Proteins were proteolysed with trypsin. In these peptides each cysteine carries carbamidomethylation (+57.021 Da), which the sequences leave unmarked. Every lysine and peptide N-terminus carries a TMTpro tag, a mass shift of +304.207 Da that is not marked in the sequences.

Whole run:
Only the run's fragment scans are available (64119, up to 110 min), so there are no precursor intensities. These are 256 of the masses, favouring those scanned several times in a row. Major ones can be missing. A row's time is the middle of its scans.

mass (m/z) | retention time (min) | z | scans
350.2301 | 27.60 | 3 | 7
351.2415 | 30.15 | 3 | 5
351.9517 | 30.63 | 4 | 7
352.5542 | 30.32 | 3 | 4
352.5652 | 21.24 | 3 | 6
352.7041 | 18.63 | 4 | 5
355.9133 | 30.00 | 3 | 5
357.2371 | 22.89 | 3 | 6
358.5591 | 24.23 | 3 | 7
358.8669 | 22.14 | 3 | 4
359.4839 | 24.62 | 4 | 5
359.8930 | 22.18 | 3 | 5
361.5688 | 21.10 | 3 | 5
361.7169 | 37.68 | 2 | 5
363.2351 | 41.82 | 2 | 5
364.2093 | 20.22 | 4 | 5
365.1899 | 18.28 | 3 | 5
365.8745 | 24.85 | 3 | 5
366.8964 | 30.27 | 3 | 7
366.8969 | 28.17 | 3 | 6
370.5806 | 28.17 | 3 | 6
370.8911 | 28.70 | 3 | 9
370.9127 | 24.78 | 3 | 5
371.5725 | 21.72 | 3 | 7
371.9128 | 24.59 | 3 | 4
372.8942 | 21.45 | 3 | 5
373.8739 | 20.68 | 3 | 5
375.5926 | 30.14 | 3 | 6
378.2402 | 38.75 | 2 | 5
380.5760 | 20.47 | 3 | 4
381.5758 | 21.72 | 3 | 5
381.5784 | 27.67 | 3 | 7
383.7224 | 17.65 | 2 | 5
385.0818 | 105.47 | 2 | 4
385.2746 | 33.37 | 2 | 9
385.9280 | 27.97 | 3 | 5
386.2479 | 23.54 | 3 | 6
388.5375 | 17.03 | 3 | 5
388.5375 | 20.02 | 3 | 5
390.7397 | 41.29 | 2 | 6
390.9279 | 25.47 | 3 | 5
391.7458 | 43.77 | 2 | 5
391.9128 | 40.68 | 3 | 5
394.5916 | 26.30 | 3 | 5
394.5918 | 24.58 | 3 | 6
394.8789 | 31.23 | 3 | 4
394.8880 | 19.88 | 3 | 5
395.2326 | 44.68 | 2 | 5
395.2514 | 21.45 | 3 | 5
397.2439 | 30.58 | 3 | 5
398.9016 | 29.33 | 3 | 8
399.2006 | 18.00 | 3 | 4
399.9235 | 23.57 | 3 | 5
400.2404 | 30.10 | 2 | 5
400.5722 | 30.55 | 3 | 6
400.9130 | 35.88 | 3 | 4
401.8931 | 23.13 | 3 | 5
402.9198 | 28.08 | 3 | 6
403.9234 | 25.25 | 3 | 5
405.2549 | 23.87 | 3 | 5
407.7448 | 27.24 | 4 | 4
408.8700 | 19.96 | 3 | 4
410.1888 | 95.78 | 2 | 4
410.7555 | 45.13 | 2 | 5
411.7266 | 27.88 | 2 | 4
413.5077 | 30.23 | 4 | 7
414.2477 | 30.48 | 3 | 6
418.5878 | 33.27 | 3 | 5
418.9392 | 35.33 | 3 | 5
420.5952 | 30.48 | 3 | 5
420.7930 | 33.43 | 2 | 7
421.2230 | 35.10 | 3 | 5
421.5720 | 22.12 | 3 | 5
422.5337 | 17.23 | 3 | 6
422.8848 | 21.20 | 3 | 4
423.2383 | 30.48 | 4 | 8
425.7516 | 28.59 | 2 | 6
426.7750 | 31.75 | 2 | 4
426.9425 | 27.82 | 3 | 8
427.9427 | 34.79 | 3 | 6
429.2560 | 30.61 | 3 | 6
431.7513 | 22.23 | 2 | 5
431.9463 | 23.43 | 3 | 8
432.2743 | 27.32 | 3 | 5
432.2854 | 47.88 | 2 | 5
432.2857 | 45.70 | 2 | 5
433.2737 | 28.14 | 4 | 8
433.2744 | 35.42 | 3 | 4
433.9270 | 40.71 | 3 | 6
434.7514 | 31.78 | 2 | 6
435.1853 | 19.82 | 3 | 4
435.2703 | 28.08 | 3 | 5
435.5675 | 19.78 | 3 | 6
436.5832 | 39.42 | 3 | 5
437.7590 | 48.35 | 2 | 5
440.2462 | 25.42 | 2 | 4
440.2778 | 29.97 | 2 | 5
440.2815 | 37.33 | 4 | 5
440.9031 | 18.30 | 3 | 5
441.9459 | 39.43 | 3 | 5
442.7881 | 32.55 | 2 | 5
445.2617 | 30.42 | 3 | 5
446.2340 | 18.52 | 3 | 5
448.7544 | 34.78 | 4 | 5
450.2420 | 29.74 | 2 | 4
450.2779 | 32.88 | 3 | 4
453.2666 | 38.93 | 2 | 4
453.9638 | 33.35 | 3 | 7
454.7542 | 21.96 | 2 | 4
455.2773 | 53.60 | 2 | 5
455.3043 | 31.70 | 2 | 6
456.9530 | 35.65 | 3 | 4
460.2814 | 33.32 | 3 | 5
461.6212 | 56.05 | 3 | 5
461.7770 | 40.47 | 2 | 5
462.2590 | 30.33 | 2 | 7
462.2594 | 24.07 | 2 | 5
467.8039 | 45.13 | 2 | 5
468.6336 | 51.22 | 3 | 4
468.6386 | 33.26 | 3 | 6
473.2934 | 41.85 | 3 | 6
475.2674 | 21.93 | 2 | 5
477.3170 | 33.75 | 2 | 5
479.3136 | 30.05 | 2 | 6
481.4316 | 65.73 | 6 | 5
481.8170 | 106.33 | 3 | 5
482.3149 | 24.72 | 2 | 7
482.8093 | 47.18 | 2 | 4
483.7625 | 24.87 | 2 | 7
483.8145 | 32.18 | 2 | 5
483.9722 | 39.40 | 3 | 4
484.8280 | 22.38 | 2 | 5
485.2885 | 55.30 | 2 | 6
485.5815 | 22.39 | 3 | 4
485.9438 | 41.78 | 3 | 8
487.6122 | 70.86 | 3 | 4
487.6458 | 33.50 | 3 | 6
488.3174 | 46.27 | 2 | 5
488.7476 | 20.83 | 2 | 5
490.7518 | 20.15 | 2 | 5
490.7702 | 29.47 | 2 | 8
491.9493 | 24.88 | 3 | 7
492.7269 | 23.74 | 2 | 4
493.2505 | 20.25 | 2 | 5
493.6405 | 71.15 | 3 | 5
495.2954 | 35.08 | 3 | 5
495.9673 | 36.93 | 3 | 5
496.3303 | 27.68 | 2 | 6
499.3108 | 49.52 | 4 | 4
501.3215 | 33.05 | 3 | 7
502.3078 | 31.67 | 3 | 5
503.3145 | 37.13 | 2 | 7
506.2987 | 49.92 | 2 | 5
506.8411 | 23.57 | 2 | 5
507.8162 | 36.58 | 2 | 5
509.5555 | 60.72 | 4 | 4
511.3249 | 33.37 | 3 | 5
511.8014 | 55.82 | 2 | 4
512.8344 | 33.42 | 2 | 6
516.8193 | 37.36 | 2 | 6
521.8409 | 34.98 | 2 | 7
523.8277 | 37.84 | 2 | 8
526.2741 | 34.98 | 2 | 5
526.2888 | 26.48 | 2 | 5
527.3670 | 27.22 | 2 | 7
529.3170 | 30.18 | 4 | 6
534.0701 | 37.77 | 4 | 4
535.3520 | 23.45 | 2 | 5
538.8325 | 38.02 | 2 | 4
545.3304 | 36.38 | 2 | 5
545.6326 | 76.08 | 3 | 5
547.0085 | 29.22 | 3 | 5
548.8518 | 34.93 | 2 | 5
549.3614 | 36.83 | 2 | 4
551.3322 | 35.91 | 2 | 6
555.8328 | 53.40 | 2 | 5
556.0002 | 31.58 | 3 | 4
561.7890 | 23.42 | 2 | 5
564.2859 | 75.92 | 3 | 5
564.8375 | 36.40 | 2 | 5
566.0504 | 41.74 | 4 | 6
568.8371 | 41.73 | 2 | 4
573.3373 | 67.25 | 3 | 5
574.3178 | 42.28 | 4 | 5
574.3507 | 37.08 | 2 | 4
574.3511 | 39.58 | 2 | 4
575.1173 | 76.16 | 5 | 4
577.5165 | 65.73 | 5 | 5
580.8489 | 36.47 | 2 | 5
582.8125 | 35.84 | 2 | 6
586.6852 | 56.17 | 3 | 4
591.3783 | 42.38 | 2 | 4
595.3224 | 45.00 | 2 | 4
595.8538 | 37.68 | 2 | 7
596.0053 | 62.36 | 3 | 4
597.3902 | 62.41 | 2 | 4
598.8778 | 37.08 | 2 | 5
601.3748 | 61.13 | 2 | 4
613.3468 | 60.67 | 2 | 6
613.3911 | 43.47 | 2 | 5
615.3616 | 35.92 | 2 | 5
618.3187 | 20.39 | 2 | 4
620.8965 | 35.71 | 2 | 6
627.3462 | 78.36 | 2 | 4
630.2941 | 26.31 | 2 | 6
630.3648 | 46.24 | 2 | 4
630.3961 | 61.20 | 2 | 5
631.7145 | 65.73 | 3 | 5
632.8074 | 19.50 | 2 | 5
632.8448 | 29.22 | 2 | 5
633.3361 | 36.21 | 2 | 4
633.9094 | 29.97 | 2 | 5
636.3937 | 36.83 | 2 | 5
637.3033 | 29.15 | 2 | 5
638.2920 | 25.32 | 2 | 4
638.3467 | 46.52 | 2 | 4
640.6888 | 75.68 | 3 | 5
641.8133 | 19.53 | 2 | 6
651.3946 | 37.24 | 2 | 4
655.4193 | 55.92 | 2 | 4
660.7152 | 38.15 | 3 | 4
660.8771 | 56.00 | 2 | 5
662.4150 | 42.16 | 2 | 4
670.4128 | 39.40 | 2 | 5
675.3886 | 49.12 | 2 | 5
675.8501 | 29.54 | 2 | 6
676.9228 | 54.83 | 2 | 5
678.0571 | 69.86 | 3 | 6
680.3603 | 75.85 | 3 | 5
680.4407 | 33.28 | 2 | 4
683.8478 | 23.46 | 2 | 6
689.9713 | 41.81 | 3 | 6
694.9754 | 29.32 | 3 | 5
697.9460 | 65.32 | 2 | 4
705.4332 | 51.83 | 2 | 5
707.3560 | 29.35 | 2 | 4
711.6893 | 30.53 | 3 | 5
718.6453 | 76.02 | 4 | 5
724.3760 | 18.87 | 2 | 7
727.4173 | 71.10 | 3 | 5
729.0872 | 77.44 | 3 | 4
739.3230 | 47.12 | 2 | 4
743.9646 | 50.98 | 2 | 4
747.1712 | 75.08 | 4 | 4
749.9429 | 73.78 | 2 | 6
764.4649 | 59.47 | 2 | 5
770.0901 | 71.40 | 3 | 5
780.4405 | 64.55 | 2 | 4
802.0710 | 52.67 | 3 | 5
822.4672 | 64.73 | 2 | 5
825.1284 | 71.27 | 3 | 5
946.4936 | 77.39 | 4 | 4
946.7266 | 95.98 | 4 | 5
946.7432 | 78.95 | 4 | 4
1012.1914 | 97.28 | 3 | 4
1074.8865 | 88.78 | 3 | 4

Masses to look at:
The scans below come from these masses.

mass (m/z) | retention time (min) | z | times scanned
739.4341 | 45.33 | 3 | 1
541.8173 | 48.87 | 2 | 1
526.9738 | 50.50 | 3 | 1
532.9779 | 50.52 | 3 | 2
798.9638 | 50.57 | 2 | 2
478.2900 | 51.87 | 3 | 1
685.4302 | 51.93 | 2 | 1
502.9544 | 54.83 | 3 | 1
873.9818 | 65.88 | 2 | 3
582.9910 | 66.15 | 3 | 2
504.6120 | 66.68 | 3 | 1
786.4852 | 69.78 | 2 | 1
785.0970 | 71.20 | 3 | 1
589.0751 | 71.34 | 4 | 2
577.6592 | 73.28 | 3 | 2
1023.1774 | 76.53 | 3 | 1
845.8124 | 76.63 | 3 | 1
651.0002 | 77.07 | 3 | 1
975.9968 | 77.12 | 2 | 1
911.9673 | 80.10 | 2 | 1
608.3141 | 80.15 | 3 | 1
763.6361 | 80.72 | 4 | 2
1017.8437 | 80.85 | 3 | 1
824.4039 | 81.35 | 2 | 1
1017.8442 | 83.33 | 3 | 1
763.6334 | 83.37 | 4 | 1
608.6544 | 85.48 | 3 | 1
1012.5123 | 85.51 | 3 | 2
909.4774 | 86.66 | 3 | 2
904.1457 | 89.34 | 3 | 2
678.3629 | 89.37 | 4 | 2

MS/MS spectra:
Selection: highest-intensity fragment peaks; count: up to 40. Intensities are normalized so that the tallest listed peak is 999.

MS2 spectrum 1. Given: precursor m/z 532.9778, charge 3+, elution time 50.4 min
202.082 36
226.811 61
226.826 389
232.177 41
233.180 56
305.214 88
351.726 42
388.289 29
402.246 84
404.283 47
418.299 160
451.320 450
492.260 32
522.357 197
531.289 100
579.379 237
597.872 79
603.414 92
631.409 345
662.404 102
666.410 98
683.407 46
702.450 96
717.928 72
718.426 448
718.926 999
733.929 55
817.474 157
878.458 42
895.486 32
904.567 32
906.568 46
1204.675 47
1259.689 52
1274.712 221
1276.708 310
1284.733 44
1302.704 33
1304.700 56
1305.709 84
Peak assignments:
451.320	y1
522.357	y2
579.379	y3
666.410	y4
895.486	y6
418.299	b1
631.409	b3
702.450	b4
817.474	b5
878.458	y6-17
603.414	a3
305.214	cleaved tag
Candidates, best first: {"LNVADNSGAK": 0.99}

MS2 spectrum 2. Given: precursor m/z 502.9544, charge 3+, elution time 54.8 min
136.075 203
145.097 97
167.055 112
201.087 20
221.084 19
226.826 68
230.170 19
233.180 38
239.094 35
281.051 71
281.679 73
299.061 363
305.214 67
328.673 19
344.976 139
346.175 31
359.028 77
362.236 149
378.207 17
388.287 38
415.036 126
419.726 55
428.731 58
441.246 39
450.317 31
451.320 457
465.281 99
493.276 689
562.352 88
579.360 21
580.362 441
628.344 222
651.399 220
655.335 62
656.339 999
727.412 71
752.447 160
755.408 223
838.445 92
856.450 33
Peak assignments:
451.320	y1
580.362	y2
651.399	y3
752.447	y4
362.236	b1
493.276	b2
656.339	b3
755.408	b4
856.450	b5
562.352	y2-18
838.445	b5-18
465.281	a2
628.344	a3
727.412	a4
201.087	internal AQ(deam)
136.075	Imm-Y
305.214	cleaved tag
Candidates, best first: {"GMYVTAQ(deam)K": 0.99}

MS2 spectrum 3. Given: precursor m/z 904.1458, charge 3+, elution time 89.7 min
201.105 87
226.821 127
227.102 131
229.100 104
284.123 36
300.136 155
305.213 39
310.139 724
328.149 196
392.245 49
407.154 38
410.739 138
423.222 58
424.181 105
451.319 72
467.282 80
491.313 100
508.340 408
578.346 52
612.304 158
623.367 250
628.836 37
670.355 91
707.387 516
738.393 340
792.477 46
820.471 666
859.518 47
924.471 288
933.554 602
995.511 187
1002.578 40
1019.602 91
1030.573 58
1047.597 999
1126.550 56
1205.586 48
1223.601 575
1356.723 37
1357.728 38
Peak assignments:
451.319	y1
508.340	y2
623.367	y3
738.393	y4
924.471	y5
995.511	y6
1126.550	y7
1223.601	y8
612.304	y8^2
392.245	b1
491.313	b2
578.346	b3
707.387	b4
820.471	b5
933.554	b6
1047.597	b7
1205.586	y8-18
1030.573	b7-17
1356.723	b10-18
792.477	a5
1019.602	a7
201.105	internal PM-28
227.102	internal PE
229.100	internal PM
300.136	internal PMA
310.139	internal PET-18
328.149	internal PET
305.213	cleaved tag
1357.728	b10-18 iso1
Candidates, best first: {"SVSELLNPETLPMAWDN(deam)GK": 0.99}

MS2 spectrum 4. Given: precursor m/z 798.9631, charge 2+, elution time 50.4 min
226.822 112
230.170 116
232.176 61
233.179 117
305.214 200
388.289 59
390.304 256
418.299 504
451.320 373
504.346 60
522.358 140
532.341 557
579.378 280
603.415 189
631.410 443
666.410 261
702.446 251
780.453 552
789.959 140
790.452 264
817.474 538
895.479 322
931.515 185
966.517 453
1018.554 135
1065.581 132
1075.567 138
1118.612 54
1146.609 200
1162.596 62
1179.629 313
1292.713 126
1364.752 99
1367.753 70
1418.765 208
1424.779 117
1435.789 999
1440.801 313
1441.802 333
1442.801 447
Same neutral mass as scan 1, in a different charge state and at about the same time. Recurring here: scan 1's b3, b4, b5, y1, y2, y3, y4 and y6.
Peak assignments:
451.320	y1
522.358	y2
579.378	y3
666.410	y4
780.453	y5
895.479	y6
966.517	y7
1065.581	y8
1179.629	y9
418.299	b1
532.341	b2
631.410	b3
702.446	b4
817.474	b5
931.515	b6
1018.554	b7
1075.567	b8
1146.609	b9
1162.596	y9-17
390.304	a1
504.346	a2
603.415	a3
1118.612	a9
789.959	prec-18^2
790.452	prec-17^2
305.214	cleaved tag
Candidates, best first: {"LNVADNSGAK": 0.99}

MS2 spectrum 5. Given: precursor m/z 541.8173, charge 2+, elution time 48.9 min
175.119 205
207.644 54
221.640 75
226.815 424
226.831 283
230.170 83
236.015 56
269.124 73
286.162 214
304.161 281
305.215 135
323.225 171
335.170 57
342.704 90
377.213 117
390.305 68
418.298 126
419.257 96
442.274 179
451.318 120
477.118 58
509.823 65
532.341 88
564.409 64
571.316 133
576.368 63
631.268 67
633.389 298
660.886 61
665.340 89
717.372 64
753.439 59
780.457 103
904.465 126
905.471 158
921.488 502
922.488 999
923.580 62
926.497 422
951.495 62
Peak assignments:
175.119	y1
665.340	y6
418.298	b1
576.368	b3
633.389	b4
780.457	b5
390.305	a1
305.215	cleaved tag
Candidates, best first: {"ISAGFQR": 0.90}

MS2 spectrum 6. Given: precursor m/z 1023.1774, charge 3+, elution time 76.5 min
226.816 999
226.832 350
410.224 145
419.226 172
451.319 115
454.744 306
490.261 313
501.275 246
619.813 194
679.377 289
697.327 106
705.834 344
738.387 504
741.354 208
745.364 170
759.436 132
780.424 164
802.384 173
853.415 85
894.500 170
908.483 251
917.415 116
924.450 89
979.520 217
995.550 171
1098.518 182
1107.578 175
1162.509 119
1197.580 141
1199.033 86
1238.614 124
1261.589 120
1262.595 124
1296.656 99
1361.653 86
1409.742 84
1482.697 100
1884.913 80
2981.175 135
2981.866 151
Peak assignments:
501.275	y4
745.364	y6
802.384	y7
917.415	y8
1162.509	y11
1261.589	y12
679.377	b3
780.424	b4
908.483	b6
979.520	b7
1107.578	b8
1238.614	b9
738.387	y7-64
853.415	y8-64
924.450	y9-64
1098.518	y11-64
1197.580	y12-64
1296.656	y13-64
1409.742	y14-64
1262.595	y12 iso1
Candidates, best first: {"NM(ox)ITGAAQMDGAILVVSSADGPM(ox)PQTR": 0.90}

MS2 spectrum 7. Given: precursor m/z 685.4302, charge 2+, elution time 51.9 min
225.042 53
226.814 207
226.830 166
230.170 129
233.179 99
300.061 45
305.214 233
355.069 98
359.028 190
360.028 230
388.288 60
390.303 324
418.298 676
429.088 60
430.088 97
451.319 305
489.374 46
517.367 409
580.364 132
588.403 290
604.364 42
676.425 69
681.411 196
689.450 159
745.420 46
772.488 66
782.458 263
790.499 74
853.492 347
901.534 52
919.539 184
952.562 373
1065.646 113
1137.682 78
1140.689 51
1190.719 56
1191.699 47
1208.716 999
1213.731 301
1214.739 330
Peak assignments:
451.319	y1
580.364	y2
681.411	y3
782.458	y4
853.492	y5
952.562	y6
418.298	b1
517.367	b2
588.403	b3
689.450	b4
790.499	b5
919.539	b6
772.488	b5-18
901.534	b6-18
390.303	a1
489.374	a2
676.425	prec-18^2
305.214	cleaved tag
Candidates, best first: {"IVATTEK": 0.99}

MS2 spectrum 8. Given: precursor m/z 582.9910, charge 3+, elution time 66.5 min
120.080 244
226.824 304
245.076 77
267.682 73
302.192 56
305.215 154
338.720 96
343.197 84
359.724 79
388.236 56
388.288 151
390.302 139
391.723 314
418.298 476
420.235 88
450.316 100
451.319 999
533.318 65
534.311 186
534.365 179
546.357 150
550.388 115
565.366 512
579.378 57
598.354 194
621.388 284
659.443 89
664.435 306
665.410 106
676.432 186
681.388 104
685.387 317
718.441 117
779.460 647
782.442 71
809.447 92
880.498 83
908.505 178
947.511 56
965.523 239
Peak assignments:
451.319	y1
598.354	y2
685.387	y3
343.197	y3^2
782.442	y4
391.723	y4^2
420.235	y5^2
418.298	b1
565.366	b2
664.435	b3
779.460	b4
908.505	b5
965.523	b6
621.388	y3-64
718.441	y4-64
359.724	y4-64^2
388.236	y5-64^2
947.511	b6-18
390.302	a1
245.076	internal DE
120.080	Imm-F
305.215	cleaved tag
Candidates, best first: {"IFVDEGPSM(ox)K": 0.99}

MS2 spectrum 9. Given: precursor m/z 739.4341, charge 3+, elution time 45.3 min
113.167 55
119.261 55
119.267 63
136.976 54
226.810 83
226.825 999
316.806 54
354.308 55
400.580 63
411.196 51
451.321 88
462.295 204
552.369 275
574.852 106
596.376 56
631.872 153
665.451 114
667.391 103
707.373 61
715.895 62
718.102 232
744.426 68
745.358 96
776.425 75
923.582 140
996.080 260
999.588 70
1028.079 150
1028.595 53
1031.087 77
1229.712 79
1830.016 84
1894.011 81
Peak assignments:
451.321	y1
552.369	y2
665.451	y3
923.582	b3
462.295	b3^2
574.852	b5^2
631.872	b6^2
667.391	b7^2
776.425	b9^2
1229.712	y9-64
718.102	prec-64^3
Candidates, best first: {"KGEPQNAM(ox)AITK": 0.99}

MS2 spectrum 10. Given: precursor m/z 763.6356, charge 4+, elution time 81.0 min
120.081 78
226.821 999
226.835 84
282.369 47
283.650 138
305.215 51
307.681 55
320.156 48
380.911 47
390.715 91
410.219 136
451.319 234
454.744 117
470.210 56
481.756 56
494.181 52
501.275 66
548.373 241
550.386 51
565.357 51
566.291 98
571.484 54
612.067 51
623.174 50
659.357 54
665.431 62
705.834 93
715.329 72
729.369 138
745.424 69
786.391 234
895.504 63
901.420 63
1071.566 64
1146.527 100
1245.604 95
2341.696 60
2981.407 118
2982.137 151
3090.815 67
Compared with scan 6, this peptide measures about 16.00 Da lighter. Shared peaks include that scan's y4. Shifted by that mass: that scan's y6 to 729.369, y7 to 786.391, y8 to 901.420, y11 to 1146.527, y12 to 1245.604.
Peak assignments:
501.275	y4
729.369	y6
786.391	y7
901.420	y8
1146.527	y11
1245.604	y12
566.291	b2
305.215	cleaved tag
Candidates, best first: {"NM(ox)ITGAAQMDGAILVVSSADGPMPQTR": 0.90}

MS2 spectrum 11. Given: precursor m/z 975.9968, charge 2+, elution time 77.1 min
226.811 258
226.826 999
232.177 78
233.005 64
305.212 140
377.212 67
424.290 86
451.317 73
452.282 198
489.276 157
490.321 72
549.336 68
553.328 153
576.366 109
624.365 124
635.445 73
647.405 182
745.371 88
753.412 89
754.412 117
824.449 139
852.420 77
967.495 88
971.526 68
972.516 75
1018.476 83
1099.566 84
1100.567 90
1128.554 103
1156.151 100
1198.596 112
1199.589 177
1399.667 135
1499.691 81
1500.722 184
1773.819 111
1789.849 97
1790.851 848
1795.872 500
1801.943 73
Peak assignments:
489.276	y4
852.420	y7
1198.596	y10
1499.691	y13
452.282	b1
553.328	b2
624.365	b3
753.412	b4
824.449	b5
971.526	b6
1099.566	b7
424.290	a1
967.495	prec-17^2
305.212	cleaved tag
1100.567	b7 iso1
Candidates, best first: {"FTAEAFQFSETNVR": 0.99}

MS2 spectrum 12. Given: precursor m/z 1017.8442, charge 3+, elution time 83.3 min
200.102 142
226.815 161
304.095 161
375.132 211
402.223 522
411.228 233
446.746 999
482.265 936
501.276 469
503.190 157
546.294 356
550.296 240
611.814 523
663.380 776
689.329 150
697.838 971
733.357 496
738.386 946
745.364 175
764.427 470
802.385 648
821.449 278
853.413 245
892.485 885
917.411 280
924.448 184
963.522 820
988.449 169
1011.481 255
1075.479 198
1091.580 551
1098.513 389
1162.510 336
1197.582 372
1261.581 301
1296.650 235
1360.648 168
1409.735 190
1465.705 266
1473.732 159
Compared with scan 6, this peptide measures about 16.00 Da lighter. The peaks in common include that scan's y4, y6, y7, y8, y11 and y12. Moved by the same mass: scan 6's b3 to 663.380, b4 to 764.427, b6 to 892.485, b7 to 963.522, b8 to 1091.580.
Peak assignments:
501.276	y4
745.364	y6
802.385	y7
917.411	y8
988.449	y9
1075.479	y10
1162.510	y11
1261.581	y12
1360.648	y13
1473.732	y14
550.296	b2
663.380	b3
764.427	b4
821.449	b5
892.485	b6
963.522	b7
1091.580	b8
1465.705	b12
738.386	y7-64
853.413	y8-64
924.448	y9-64
1011.481	y10-64
1098.513	y11-64
1197.582	y12-64
1296.650	y13-64
1409.735	y14-64
200.102	internal AQ
304.095	internal MDG
375.132	internal QMD
Candidates, best first: {"NMITGAAQMDGAILVVSSADGPM(ox)PQTR": 0.99}

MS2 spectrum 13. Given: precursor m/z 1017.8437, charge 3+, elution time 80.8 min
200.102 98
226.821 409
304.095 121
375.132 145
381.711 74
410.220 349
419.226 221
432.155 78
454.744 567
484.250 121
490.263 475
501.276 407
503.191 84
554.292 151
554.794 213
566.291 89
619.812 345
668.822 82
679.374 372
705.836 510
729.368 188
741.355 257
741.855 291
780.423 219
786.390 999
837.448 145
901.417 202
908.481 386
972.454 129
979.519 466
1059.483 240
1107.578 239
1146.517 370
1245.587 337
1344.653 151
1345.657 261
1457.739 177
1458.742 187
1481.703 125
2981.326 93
Same neutral mass as scan 10, in a different charge state and at about the same time. Recurring here: scan 10's b2, y4, y6, y7, y8, y11 and y12.
Peak assignments:
501.276	y4
729.368	y6
786.390	y7
901.417	y8
972.454	y9
1059.483	y10
1146.517	y11
1245.587	y12
1344.653	y13
1457.739	y14
566.291	b2
679.374	b3
780.423	b4
837.448	b5
908.481	b6
979.519	b7
1107.578	b8
1481.703	b12
484.250	y4-17
200.102	internal AQ
304.095	internal MDG
375.132	internal QMD
432.155	internal QMDG
1458.742	y14 iso1
Candidates, best first: {"NM(ox)ITGAAQMDGAILVVSSADGPMPQTR": 0.99}

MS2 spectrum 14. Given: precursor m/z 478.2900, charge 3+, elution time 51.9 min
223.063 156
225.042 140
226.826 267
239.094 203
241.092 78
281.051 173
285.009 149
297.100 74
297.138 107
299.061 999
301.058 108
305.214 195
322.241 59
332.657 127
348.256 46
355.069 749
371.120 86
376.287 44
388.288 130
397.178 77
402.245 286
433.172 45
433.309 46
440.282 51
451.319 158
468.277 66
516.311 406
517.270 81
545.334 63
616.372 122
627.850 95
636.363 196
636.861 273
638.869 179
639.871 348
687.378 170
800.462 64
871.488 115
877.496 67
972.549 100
Peak assignments:
402.245	y3
517.270	y4
687.378	y6
800.462	y7
871.488	y8
972.549	y9
516.311	b7^2
545.334	b2-17
616.372	b3-17
305.214	cleaved tag
Candidates, best first: {"RTALGIDINR": 0.99}

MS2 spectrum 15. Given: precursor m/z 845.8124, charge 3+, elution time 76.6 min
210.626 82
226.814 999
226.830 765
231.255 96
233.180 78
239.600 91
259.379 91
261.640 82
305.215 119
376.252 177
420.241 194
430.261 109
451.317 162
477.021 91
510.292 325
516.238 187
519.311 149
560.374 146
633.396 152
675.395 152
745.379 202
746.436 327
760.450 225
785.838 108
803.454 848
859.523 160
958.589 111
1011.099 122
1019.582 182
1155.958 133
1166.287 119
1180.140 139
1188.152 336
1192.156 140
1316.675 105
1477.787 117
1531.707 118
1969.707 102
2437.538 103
Peak assignments:
516.238	y4
1019.582	y6
510.292	y6^2
420.241	b1
519.311	b2
760.450	b4
859.523	b5
958.589	b6
305.215	cleaved tag
Candidates, best first: {"DVIQVVTGVSVDAKPEDR": 0.90}

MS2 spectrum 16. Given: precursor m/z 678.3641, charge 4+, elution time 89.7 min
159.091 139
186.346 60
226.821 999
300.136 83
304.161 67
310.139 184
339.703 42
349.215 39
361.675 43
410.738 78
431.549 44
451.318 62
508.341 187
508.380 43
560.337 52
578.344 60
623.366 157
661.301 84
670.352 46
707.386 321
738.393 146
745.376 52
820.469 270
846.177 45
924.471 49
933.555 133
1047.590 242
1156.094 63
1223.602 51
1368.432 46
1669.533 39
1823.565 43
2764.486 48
The same neutral mass as scan 3, in a different charge state and at about the same time. The peaks in common include scan 3's b6, b7, y1, y2, y3, y4, y5 and y8.
Peak assignments:
451.318	y1
508.341	y2
623.366	y3
738.393	y4
924.471	y5
1223.602	y8
578.344	b3
707.386	b4
820.469	b5
933.555	b6
1047.590	b7
560.337	b3-18
300.136	internal PMA
159.091	Imm-W
Candidates, best first: {"SVSELLNPETLPMAWDN(deam)GK": 0.99}

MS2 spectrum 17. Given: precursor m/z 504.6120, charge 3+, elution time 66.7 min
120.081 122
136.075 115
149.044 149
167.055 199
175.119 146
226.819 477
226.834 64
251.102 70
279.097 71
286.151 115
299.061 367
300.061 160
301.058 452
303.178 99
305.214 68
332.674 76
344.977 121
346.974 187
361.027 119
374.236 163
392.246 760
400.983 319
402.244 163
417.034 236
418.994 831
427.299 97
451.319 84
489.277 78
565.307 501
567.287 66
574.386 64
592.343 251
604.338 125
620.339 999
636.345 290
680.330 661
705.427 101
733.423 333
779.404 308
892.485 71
Peak assignments:
175.119	y1
303.178	y2
402.244	y3
565.307	y4
680.330	y5
779.404	y6
892.485	y7
392.246	b1
620.339	b3
733.423	b4
286.151	y2-17
592.343	a3
705.427	a4
251.102	internal DY-28
279.097	internal DY
136.075	Imm-Y
305.214	cleaved tag
Candidates, best first: {"SPMLVDYVQR": 0.99}

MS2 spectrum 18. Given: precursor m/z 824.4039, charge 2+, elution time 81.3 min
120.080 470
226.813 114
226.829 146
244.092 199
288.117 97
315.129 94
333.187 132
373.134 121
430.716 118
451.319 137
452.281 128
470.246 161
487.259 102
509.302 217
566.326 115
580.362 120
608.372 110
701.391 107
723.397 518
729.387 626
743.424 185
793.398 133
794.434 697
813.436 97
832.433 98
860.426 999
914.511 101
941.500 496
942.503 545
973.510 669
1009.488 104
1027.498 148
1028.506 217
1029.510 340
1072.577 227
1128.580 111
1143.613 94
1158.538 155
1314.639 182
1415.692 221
Peak assignments:
509.302	b2
566.326	b3
729.387	b4
860.426	b5
973.510	b6
1072.577	b7
1143.613	b8
244.092	y2-18
373.134	y3-18
701.391	a4
832.433	a5
315.129	internal ANE
120.080	Imm-F
Candidates, best first: {"GFGYMLVANEEN": 0.95}
Probable second peptide in the scan: FGVDAFITGEVSEQTIHSAR, 3+, precursor 823.43. Ions: y3 333.187, y4 470.246, b3 608.372, b4 723.397, b5 794.434, b6 941.500, y9 1028.506

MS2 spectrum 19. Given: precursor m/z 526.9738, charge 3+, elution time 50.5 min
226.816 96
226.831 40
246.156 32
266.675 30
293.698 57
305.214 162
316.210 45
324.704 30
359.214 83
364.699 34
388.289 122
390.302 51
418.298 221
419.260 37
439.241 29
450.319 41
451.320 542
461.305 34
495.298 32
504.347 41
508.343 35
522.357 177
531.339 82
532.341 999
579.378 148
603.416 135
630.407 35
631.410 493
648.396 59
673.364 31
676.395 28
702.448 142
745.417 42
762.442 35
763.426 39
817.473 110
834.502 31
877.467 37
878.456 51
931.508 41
Against scan 1, this peptide measures about 18.01 Da lighter. The peaks in common include that scan's b1, b3, b4, b5, y1, y2 and y3. Shifted by that mass: scan 1's y4 to 648.396, y6 to 877.467.
Peak assignments:
451.320	y1
522.357	y2
579.378	y3
648.396	y4
324.704	y4^2
762.442	y5
877.467	y6
439.241	y6^2
418.298	b1
532.341	b2
631.410	b3
702.448	b4
817.473	b5
931.508	b6
745.417	y5-17
390.302	a1
504.347	a2
603.416	a3
305.214	cleaved tag
Candidates, best first: {"LNVADNS(-h2o)GAK": 0.90}

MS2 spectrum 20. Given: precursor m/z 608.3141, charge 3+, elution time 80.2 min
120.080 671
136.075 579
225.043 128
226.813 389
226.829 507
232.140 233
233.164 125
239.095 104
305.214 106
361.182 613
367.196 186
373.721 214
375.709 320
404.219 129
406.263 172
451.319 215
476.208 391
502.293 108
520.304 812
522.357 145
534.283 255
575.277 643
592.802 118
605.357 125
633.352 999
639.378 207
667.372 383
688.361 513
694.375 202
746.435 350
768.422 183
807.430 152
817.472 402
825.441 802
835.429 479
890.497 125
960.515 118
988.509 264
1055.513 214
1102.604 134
Peak assignments:
232.140	y2
361.182	y3
476.208	y4
575.277	y5
688.361	y6
835.429	y7
1055.513	y9
406.263	b1
520.304	b2
667.372	b3
768.422	b4
825.441	b5
988.509	b6
502.293	b2-18
807.430	b5-18
639.378	a3
960.515	a6
120.080	Imm-F
136.075	Imm-Y
305.214	cleaved tag
Candidates, best first: {"TNFTGYFLVDEGR": 0.99}

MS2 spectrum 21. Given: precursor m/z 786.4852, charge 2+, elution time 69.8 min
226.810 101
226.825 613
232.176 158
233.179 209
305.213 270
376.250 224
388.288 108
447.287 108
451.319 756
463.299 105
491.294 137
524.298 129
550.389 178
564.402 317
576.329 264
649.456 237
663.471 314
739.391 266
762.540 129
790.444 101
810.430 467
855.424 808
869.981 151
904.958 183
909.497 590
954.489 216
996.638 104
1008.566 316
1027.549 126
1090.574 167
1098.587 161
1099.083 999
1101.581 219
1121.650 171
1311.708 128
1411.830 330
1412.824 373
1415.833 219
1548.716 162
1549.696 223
Peak assignments:
451.319	y1
564.402	y2
663.471	y3
762.540	y4
996.638	y6
376.250	b1
447.287	b2
576.329	b3
739.391	b4
810.430	b5
909.497	b6
1008.566	b7
1121.650	b8
305.213	cleaved tag
Candidates, best first: {"AAEYAVVLK": 0.99}

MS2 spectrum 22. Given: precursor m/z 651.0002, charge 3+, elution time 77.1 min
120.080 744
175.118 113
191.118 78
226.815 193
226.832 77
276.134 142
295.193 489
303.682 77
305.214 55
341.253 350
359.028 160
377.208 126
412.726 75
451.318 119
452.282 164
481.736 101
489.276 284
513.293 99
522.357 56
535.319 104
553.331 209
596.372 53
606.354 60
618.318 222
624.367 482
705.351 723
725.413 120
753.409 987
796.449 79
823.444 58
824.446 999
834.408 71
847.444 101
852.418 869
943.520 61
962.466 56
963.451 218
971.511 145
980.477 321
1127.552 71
The same neutral mass as scan 11, in a different charge state and at about the same time. Recurring here: scan 11's b1, b2, b3, b4, b5, b6, y4 and y7.
Peak assignments:
175.118	y1
489.276	y4
618.318	y5
705.351	y6
852.418	y7
980.477	y8
1127.552	y9
452.282	b1
553.331	b2
624.367	b3
753.409	b4
824.446	b5
971.511	b6
834.408	y7-18
962.466	y8-18
963.451	y8-17
481.736	y8-18^2
535.319	b2-18
606.354	b3-18
596.372	a3
725.413	a4
796.449	a5
943.520	a6
276.134	internal FQ
120.080	Imm-F
305.214	cleaved tag
Candidates, best first: {"FTAEAFQFSETNVR": 0.99}

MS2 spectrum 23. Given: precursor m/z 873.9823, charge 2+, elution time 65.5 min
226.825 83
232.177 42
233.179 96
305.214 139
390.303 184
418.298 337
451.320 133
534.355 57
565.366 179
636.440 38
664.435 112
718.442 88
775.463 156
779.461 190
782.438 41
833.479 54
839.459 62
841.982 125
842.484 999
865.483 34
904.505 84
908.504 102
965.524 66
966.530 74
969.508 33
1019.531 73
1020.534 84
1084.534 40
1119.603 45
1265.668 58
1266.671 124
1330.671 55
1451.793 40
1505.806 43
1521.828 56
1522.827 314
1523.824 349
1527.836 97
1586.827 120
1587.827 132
Same neutral mass as scan 8, at another charge. The peaks in common include scan 8's b1, b2, b3, b4, b5, b6, y1 and y4.
Peak assignments:
451.320	y1
782.438	y4
839.459	y5
418.298	b1
565.366	b2
664.435	b3
779.461	b4
908.504	b5
965.524	b6
534.355	y2-64
718.442	y4-64
775.463	y5-64
904.505	y6-64
1019.531	y7-64
1265.668	y9-64
390.303	a1
636.440	a3
841.982	prec-64^2
305.214	cleaved tag
966.530	b6 iso1
1020.534	y7-64 iso1
Candidates, best first: {"IFVDEGPSM(ox)K": 0.99}

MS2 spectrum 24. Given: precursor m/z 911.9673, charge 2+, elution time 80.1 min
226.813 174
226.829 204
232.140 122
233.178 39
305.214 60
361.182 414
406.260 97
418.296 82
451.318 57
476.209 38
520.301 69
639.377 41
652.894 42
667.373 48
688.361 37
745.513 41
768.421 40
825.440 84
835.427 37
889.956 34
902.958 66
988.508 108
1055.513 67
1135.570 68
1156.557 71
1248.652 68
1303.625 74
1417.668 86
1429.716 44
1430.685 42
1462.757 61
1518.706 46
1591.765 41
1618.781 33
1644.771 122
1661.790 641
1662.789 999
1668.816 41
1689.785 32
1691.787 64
The same neutral mass as scan 20, at another charge and at about the same time. Recurring here: scan 20's b5, b6, y2, y3, y4, y6, y7 and y9.
Peak assignments:
232.140	y2
361.182	y3
476.209	y4
688.361	y6
835.427	y7
1055.513	y9
1156.557	y10
1303.625	y11
1417.668	y12
406.260	b1
520.301	b2
667.373	b3
768.421	b4
825.440	b5
988.508	b6
1135.570	b7
1248.652	b8
1462.757	b10
639.377	a3
902.958	prec-18^2
305.214	cleaved tag
Candidates, best first: {"TNFTGYFLVDEGR": 0.99}

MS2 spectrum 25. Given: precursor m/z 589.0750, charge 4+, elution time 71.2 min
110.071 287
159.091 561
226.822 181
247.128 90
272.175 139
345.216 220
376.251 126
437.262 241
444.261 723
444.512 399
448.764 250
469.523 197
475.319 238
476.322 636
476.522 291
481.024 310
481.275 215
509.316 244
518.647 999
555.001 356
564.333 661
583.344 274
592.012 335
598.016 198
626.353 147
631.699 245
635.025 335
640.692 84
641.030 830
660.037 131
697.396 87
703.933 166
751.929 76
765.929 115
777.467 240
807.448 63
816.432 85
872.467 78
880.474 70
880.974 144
Peak assignments:
247.128	y2
345.216	b3^2
703.933	b7^2
777.467	b8^2
518.647	b8^3
564.333	b9^3
598.016	b10^3
641.030	b11^3
110.071	Imm-H
159.091	Imm-W
Candidates, best first: {"RIDKEGVFHTEWLD": 0.95}

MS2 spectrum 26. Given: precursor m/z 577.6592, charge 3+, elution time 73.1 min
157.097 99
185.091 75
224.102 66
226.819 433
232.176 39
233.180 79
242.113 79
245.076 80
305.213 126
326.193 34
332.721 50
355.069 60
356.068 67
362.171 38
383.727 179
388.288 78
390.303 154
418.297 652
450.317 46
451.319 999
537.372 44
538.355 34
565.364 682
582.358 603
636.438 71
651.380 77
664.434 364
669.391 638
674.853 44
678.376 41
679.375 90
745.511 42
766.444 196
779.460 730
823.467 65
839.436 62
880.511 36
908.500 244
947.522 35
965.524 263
Against scan 23, the neutral mass is about 15.99 Da lighter. Recurring here: scan 23's b1, b2, b3, b4, b5, b6 and y1. Moved by the same mass: scan 23's y4 to 766.444, y5 to 823.467.
Peak assignments:
451.319	y1
582.358	y2
669.391	y3
766.444	y4
383.727	y4^2
823.467	y5
418.297	b1
565.364	b2
664.434	b3
779.460	b4
908.500	b5
965.524	b6
651.380	y3-18
326.193	y3-18^2
947.522	b6-18
390.303	a1
537.372	a2
636.438	a3
880.511	a5
157.097	internal PS-28
185.091	internal PS
224.102	internal GPS-18
242.113	internal GPS
245.076	internal DE
362.171	internal FVD
305.213	cleaved tag
Candidates, best first: {"IFVDEGPSMK": 0.99}

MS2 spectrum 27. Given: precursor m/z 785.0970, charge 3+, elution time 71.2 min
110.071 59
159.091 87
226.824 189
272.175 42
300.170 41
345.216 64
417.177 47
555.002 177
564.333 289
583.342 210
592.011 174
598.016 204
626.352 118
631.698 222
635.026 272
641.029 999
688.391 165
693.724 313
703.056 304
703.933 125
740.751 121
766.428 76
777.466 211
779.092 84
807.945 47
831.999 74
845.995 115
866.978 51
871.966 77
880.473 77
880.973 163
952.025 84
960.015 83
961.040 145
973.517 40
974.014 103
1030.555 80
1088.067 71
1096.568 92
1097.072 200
The same neutral mass as scan 25, at another charge and at about the same time. Recurring here: scan 25's b3^2, b7^2 and b8^2.
Peak assignments:
345.216	b3^2
703.933	b7^2
777.466	b8^2
845.995	b9^2
961.040	b11^2
779.092	prec-18^3
110.071	Imm-H
159.091	Imm-W
Candidates, best first: {"RIDKEGVFHTEWLD": 0.90}

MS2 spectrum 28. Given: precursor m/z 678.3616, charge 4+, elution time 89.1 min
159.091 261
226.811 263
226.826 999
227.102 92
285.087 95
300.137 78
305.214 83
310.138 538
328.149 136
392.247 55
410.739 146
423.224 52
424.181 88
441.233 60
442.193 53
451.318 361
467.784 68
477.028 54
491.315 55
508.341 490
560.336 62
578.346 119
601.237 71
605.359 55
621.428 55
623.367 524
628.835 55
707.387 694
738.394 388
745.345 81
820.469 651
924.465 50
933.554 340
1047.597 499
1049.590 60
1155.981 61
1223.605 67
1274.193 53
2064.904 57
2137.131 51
Same neutral mass as scan 3, at another charge. Shared peaks include scan 3's b6, b7, y1, y2, y3, y4, y5 and y8.
Peak assignments:
451.318	y1
508.341	y2
623.367	y3
738.394	y4
924.465	y5
1223.605	y8
392.247	b1
491.315	b2
578.346	b3
707.387	b4
820.469	b5
933.554	b6
1047.597	b7
605.359	y3-18
560.336	b3-18
227.102	internal PE
300.137	internal PMA
310.138	internal PET-18
328.149	internal PET
441.233	internal PETL
442.193	internal NPET
159.091	Imm-W
305.214	cleaved tag
Candidates, best first: {"SVSELLNPETLPMAWDN(deam)GK": 0.99}

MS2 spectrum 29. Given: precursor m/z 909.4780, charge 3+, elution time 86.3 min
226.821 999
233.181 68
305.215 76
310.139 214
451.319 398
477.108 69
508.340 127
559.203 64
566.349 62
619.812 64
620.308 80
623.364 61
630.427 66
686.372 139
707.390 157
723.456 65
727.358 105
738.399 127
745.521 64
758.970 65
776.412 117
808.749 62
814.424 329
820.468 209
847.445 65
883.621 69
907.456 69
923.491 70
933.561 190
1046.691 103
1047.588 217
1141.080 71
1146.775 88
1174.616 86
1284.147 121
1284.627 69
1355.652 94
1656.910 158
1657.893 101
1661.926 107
Relative to scan 16, this peptide measures about 15.98 Da heavier. Shared peaks include scan 16's b4, b5, b6, b7, y1, y2, y3 and y4.
Peak assignments:
451.319	y1
508.340	y2
623.364	y3
738.399	y4
620.308	y8^2
727.358	y10^2
707.390	b4
820.468	b5
933.561	b6
1047.588	b7
907.456	y5-17
305.215	cleaved tag
Candidates, best first: {"SVSELLNPETLPM(ox)AWDN(deam)GK": 0.80, "SVSELLNPETLPMAW(ox)DN(deam)GK": 0.15}

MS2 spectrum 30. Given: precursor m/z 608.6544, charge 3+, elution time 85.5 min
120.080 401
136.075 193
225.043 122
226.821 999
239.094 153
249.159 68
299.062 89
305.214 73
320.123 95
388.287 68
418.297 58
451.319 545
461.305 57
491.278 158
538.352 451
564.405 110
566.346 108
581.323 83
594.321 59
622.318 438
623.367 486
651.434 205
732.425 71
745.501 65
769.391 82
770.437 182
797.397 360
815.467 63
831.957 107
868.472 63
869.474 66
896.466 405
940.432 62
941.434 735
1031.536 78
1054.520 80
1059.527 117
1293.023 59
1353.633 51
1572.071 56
Peak assignments:
451.319	y1
566.346	y2
623.367	y3
770.437	y4
491.278	b2
622.318	b3
769.391	b4
941.434	b6
1054.520	b7
594.321	a3
320.123	internal FGD
120.080	Imm-F
305.214	cleaved tag
Candidates, best first: {"GEMFGDLFGDK": 0.99}

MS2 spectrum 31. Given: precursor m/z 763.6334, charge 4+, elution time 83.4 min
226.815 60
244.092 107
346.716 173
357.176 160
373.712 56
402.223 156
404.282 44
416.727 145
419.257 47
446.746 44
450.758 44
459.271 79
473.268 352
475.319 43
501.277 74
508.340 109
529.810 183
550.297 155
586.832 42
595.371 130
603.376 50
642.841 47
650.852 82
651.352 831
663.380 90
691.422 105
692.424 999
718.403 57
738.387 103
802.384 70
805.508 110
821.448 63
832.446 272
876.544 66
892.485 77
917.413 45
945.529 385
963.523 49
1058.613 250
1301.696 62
Same neutral mass as scan 12, at another charge and at about the same time. Recurring here: that scan's b2, b3, b5, b6, b7, y4, y7 and y8.
Peak assignments:
501.277	y4
802.384	y7
917.413	y8
419.257	b1
550.297	b2
663.380	b3
821.448	b5
892.485	b6
963.523	b7
738.387	y7-64
Candidates, best first: {"NMITGAAQMDGAILVVSSADGPM(ox)PQTR": 0.90}

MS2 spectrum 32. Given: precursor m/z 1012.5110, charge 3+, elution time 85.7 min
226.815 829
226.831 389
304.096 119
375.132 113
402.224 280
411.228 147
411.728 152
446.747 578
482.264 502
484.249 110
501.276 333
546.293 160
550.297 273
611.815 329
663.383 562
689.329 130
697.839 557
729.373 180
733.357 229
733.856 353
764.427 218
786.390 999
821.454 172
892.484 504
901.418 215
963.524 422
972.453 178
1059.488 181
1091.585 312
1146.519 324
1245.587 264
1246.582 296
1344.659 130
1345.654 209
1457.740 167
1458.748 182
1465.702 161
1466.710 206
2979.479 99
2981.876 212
Relative to scan 31, the neutral mass is about 15.99 Da lighter. Shared peaks include scan 31's b2, b3, b5, b6, b7 and y4. Moved by the same mass: that scan's y7 to 786.390, y8 to 901.418.
Peak assignments:
501.276	y4
729.373	y6
786.390	y7
901.418	y8
972.453	y9
1059.488	y10
1146.519	y11
1245.587	y12
1344.659	y13
1457.740	y14
550.297	b2
663.383	b3
764.427	b4
821.454	b5
892.484	b6
963.524	b7
1091.585	b8
1465.702	b12
484.249	y4-17
304.096	internal MDG
375.132	internal QMD
1246.582	y12 iso1
1345.654	y13 iso1
1458.748	y14 iso1
1466.710	b12 iso1
Candidates, best first: {"NMITGAAQMDGAILVVSSADGPMPQTR": 0.99}

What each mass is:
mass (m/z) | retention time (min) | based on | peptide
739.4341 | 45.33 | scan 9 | KGEPQNAM(ox)AITK
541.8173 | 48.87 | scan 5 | ISAGFQR
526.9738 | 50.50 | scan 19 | LNVADNS(-h2o)GAK
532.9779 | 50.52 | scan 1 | LNVADNSGAK
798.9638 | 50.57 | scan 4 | LNVADNSGAK
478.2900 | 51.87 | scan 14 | RTALGIDINR
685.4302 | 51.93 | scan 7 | IVATTEK
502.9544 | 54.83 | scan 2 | GMYVTAQ(deam)K
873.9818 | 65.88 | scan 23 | IFVDEGPSM(ox)K
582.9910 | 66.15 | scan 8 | IFVDEGPSM(ox)K
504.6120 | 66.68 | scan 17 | SPMLVDYVQR
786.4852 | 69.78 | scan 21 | AAEYAVVLK
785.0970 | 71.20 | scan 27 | RIDKEGVFHTEWLD
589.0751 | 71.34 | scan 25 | RIDKEGVFHTEWLD
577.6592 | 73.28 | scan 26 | IFVDEGPSMK
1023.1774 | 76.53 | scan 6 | NM(ox)ITGAAQMDGAILVVSSADGPM(ox)PQTR
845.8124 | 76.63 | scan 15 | DVIQVVTGVSVDAKPEDR
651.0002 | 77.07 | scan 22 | FTAEAFQFSETNVR
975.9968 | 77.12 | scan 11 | FTAEAFQFSETNVR
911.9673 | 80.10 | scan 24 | TNFTGYFLVDEGR
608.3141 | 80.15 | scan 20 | TNFTGYFLVDEGR
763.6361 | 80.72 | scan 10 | NM(ox)ITGAAQMDGAILVVSSADGPMPQTR
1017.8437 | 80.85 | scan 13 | NM(ox)ITGAAQMDGAILVVSSADGPMPQTR
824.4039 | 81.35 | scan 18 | GFGYMLVANEEN
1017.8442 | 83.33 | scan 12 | NMITGAAQMDGAILVVSSADGPM(ox)PQTR
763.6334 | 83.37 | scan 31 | NMITGAAQMDGAILVVSSADGPM(ox)PQTR
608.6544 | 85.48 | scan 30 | GEMFGDLFGDK
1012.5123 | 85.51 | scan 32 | NMITGAAQMDGAILVVSSADGPMPQTR
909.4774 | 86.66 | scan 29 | SVSELLNPETLPM(ox)AWDN(deam)GK (site uncertain)
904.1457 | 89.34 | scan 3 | SVSELLNPETLPMAWDN(deam)GK
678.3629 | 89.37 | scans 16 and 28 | SVSELLNPETLPMAWDN(deam)GK